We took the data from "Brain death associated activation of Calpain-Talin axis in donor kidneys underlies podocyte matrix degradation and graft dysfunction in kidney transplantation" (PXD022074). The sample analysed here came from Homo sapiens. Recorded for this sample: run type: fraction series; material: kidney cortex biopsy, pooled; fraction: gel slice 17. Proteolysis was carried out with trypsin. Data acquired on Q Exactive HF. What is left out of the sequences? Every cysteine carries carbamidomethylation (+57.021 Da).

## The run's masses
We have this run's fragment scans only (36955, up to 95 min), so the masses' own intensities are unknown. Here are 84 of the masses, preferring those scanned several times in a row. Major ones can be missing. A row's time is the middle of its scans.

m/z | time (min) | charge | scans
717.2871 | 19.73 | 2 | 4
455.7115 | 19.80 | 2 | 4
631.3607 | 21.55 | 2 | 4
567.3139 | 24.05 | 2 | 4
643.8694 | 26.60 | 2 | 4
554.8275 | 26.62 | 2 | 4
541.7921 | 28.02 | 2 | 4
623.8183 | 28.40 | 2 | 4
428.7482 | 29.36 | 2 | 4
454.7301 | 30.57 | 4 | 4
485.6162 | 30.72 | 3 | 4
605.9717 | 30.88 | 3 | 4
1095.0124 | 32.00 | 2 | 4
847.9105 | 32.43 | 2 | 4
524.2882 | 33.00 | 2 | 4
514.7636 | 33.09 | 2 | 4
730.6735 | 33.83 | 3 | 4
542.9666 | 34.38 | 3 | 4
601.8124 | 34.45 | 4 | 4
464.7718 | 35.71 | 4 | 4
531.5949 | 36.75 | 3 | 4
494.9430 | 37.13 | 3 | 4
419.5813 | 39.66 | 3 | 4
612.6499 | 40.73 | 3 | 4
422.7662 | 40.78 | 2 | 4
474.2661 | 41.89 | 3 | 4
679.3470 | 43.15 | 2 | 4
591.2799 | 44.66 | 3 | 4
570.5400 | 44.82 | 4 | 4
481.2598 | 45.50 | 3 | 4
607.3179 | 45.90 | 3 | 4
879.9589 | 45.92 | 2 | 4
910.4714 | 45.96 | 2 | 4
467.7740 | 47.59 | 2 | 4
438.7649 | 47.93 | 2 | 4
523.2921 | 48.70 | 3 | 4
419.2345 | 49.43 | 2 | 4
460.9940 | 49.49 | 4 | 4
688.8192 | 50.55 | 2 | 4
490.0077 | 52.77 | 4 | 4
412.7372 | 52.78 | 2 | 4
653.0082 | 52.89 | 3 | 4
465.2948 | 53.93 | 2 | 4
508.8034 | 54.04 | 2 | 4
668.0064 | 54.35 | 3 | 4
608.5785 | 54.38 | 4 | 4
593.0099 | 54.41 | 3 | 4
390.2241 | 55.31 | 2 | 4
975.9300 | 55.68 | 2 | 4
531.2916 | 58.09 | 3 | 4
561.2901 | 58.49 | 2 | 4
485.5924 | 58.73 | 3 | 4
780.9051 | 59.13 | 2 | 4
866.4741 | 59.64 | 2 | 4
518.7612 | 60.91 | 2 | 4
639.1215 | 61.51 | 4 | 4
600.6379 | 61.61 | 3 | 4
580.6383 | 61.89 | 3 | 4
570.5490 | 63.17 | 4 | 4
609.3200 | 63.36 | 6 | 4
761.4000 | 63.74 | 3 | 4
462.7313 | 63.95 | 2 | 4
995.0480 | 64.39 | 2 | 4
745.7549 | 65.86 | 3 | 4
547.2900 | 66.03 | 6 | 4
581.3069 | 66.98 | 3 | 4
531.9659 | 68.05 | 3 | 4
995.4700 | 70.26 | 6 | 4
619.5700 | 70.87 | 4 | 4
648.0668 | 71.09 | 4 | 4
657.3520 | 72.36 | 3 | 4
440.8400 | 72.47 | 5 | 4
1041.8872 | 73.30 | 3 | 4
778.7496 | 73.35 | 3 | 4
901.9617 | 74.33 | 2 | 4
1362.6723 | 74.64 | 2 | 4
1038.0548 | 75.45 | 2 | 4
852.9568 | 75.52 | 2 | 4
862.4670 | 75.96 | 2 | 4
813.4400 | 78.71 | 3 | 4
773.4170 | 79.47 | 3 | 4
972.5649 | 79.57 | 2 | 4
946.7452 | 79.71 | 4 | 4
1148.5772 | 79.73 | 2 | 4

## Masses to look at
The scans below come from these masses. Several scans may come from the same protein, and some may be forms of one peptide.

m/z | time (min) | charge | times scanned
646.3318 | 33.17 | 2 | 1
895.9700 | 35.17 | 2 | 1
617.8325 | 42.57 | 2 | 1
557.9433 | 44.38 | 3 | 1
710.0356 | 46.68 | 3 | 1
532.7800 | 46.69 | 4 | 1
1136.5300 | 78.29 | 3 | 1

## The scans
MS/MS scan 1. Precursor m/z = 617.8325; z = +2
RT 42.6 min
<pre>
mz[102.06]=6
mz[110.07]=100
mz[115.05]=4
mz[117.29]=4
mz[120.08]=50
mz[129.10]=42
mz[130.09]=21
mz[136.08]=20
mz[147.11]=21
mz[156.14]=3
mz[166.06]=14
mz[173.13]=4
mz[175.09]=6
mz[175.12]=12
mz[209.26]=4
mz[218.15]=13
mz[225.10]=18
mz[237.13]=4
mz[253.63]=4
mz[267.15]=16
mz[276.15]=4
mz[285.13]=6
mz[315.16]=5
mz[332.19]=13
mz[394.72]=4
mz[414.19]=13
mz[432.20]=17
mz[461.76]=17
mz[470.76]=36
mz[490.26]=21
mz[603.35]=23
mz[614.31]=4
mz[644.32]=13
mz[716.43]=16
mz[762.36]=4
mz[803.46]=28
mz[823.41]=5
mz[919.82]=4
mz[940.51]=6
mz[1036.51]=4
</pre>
Peptide candidates:
* FFHSLLGTNAK (0.99)
Source protein: Histamine N-methyltransferase (HNMT, P50135)
Peak identities:
Imm-H: 110.07
Imm-F: 120.08
y1-H2O+: 129.10
y1-NH3+: 130.09
y1+: 147.11
y2+: 218.15
HS internal: 225.10
a2+: 267.15
FH internal: 285.13
y3-NH3+: 315.16
y3+: 332.19
b3-H2O+: 414.19
b3+: 432.20
y9-H2O++: 461.76
y9++: 470.76
y5+: 490.26
y6+: 603.35
b5-H2O+: 614.31
y7+: 716.43
y8+: 803.46
y9+: 940.51

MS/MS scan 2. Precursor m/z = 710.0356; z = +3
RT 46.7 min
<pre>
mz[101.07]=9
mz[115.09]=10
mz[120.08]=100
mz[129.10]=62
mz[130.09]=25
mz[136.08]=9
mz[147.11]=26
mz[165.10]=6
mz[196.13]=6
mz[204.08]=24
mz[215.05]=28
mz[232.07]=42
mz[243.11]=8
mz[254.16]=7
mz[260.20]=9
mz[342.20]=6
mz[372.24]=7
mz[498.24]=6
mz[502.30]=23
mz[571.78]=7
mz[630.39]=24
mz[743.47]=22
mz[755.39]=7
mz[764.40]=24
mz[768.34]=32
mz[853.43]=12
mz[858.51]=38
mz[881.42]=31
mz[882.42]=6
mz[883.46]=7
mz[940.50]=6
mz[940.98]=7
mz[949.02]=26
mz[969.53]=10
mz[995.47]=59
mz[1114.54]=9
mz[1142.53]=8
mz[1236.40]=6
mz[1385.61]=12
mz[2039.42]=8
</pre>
Peptide candidates:
* ACPRPEGLNFQDLKNQLK (0.99)
Source protein: Replication protein A 32 kDa subunit (RPA2, P15927)
Peak identities:
Imm-Q: 101.07
Imm-F: 120.08
y1-H2O+: 129.10
y1-NH3+: 130.09
y1+: 147.11
a2+: 204.08
b2+: 232.07
NQ internal: 243.11
PR internal: 254.16
y2+: 260.20
y6++: 372.24
b9++: 498.24
y4+: 502.30
b10++: 571.78
y5+: 630.39
y6+: 743.47
b7+: 768.34
a8+: 853.43
y7+: 858.51
b8+: 881.42
y16-NH3++: 940.50
y16++: 949.02
y8-NH3+: 969.53
b9+: 995.47
a10+: 1114.54
b10+: 1142.53
b12+: 1385.61

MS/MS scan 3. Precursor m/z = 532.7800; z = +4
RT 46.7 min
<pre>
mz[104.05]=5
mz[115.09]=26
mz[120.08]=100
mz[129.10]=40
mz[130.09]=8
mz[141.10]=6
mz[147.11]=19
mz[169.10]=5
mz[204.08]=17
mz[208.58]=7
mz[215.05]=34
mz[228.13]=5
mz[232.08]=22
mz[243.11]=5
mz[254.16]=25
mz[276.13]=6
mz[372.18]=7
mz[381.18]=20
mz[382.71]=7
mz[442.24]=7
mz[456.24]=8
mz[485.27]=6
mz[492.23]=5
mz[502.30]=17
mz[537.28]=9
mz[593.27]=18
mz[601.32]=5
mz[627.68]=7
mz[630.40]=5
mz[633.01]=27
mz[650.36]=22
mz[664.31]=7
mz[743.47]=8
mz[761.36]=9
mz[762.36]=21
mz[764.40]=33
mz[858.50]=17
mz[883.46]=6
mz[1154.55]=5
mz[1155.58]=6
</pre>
The same neutral mass as scan 2, at another charge and at about the same time. Shared peaks include scan 2's b2+, y1+, y4+, y5+, y6+ and y7+.
Peptide candidates:
* ACPRPEGLNFQDLKNQLK (0.90)
Source protein: Replication protein A 32 kDa subunit (RPA2, P15927)
Peak identities:
Imm-F: 120.08
y1-H2O+: 129.10
y1-NH3+: 130.09
y1+: 147.11
a2+: 204.08
LN internal: 228.13
b2+: 232.08
NQ internal: 243.11
PR internal: 254.16
FQ internal: 276.13
y4-NH3+: 485.27
y4+: 502.30
PRPEG internal: 537.28
y5+: 630.40
y16+++: 633.01
PRPEGL internal: 650.36
y6+: 743.47
y7+: 858.50

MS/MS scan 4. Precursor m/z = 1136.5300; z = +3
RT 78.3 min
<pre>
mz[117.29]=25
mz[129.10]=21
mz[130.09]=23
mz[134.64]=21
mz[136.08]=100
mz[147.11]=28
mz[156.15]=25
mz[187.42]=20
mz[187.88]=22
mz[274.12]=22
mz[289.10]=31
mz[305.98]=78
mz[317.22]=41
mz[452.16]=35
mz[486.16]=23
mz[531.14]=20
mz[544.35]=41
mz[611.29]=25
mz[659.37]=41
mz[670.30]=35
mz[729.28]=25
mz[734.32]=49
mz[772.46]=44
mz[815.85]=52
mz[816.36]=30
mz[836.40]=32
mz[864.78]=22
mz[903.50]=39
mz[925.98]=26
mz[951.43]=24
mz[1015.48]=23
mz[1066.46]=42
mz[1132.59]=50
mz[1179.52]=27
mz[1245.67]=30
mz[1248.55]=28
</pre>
Peptide candidates:
* YGSRFPQDDLCQYITSDDLTQMLDNLGLK at M+1 (0.98)
Source protein: Histamine N-methyltransferase (HNMT, P50135)
Peak identities:
y1-H2O+: 129.10
y1-NH3+: 130.09
Imm-Y: 136.08
y1+: 147.11
CQ internal: 289.10
y3+: 317.22
CQY internal: 452.16
y5+: 544.35
b5+: 611.29
y6+: 659.37
b11++: 670.30
PQDDLC internal: 729.28
b12++: 734.32
y7+: 772.46
b13++: 815.85
b7+: 836.40
y8+: 903.50
b8+: 951.43
b9+: 1066.46
y10+: 1132.59
b10+: 1179.52
y11+: 1245.67

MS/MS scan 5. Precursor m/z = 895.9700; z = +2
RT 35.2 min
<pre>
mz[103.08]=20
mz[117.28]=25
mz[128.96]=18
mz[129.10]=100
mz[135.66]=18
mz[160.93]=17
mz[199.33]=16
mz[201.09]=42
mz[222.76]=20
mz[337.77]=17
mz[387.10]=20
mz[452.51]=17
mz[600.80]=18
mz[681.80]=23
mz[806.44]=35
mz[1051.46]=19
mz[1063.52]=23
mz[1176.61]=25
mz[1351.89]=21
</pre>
Peptide candidates:
* AELGKDLQEPEFSAKK at M+1 (0.90)
Source protein: Histamine N-methyltransferase (HNMT, P50135)
Peak identities:
y1-H2O+: 129.10
b2+: 201.09
y7+: 806.44
y9+: 1063.52
y10+: 1176.61

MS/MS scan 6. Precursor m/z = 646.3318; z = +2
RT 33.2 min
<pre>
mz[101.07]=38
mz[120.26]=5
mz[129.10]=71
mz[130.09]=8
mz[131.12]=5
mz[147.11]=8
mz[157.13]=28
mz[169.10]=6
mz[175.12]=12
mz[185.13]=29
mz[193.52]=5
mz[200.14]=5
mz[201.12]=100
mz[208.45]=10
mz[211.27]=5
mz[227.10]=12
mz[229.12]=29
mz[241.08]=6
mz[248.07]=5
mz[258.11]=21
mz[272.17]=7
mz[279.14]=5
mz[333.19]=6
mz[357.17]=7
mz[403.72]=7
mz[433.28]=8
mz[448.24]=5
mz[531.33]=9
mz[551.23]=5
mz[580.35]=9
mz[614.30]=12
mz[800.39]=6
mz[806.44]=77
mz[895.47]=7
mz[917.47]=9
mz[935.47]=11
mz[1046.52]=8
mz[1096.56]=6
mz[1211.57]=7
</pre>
Peptide candidates:
* DLQEPEFSAKK (0.99)
Source protein: Histamine N-methyltransferase (HNMT, P50135)
Peak identities:
Imm-Q: 101.07
y1-H2O+: 129.10
y1-NH3+: 130.09
y1+: 147.11
AK internal: 200.14
a2+: 201.12
EP internal: 227.10
b2+: 229.12
QE internal: 258.11
b3+: 357.17
y7++: 403.72
y4+: 433.28
y5+: 580.35
y7+: 806.44
y8-H2O+: 917.47
y8+: 935.47
y9-NH3+: 1046.52

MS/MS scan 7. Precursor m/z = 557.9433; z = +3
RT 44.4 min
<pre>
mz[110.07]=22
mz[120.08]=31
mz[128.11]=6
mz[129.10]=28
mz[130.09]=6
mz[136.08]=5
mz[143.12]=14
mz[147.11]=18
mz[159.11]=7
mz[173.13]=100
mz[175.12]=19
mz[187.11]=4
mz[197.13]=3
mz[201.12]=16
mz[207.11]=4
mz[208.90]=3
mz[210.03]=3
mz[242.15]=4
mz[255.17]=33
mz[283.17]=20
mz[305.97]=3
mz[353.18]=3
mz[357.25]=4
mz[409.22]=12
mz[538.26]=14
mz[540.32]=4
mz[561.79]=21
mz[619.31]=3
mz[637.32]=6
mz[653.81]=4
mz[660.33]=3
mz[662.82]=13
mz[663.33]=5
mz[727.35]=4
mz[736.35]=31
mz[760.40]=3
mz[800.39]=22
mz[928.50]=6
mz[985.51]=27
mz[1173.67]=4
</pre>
Peptide candidates:
* SLFSDHGKYVESFR (0.99)
Source protein: Histamine N-methyltransferase (HNMT, P50135)
Peak identities:
Imm-H: 110.07
Imm-F: 120.08
Imm-Y: 136.08
a2+: 173.13
y1+: 175.12
b2+: 201.12
y3+: 409.22
y4+: 538.26
y9++: 561.79
y10++: 619.31
y5+: 637.32
y11-H2O++: 653.81
y11++: 662.82
y12-H2O++: 727.35
y12++: 736.35
y6+: 800.39
y7+: 928.50
y8+: 985.51

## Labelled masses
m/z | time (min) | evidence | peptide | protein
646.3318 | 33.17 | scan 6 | DLQEPEFSAKK | HNMT
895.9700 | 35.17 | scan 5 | AELGKDLQEPEFSAKK at M+1 | HNMT
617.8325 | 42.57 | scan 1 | FFHSLLGTNAK | HNMT
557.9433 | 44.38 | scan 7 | SLFSDHGKYVESFR | HNMT
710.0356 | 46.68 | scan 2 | ACPRPEGLNFQDLKNQLK | RPA2
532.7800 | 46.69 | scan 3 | ACPRPEGLNFQDLKNQLK | RPA2
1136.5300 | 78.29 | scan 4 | YGSRFPQDDLCQYITSDDLTQMLDNLGLK at M+1 | HNMT

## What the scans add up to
- Scans 1, 4, 5, 6 and 7: 5 peptides of Histamine N-methyltransferase (HNMT, P50135). These scans cover residues 7-20, 157-167, 186-214 and 260-275 of its 292 residues.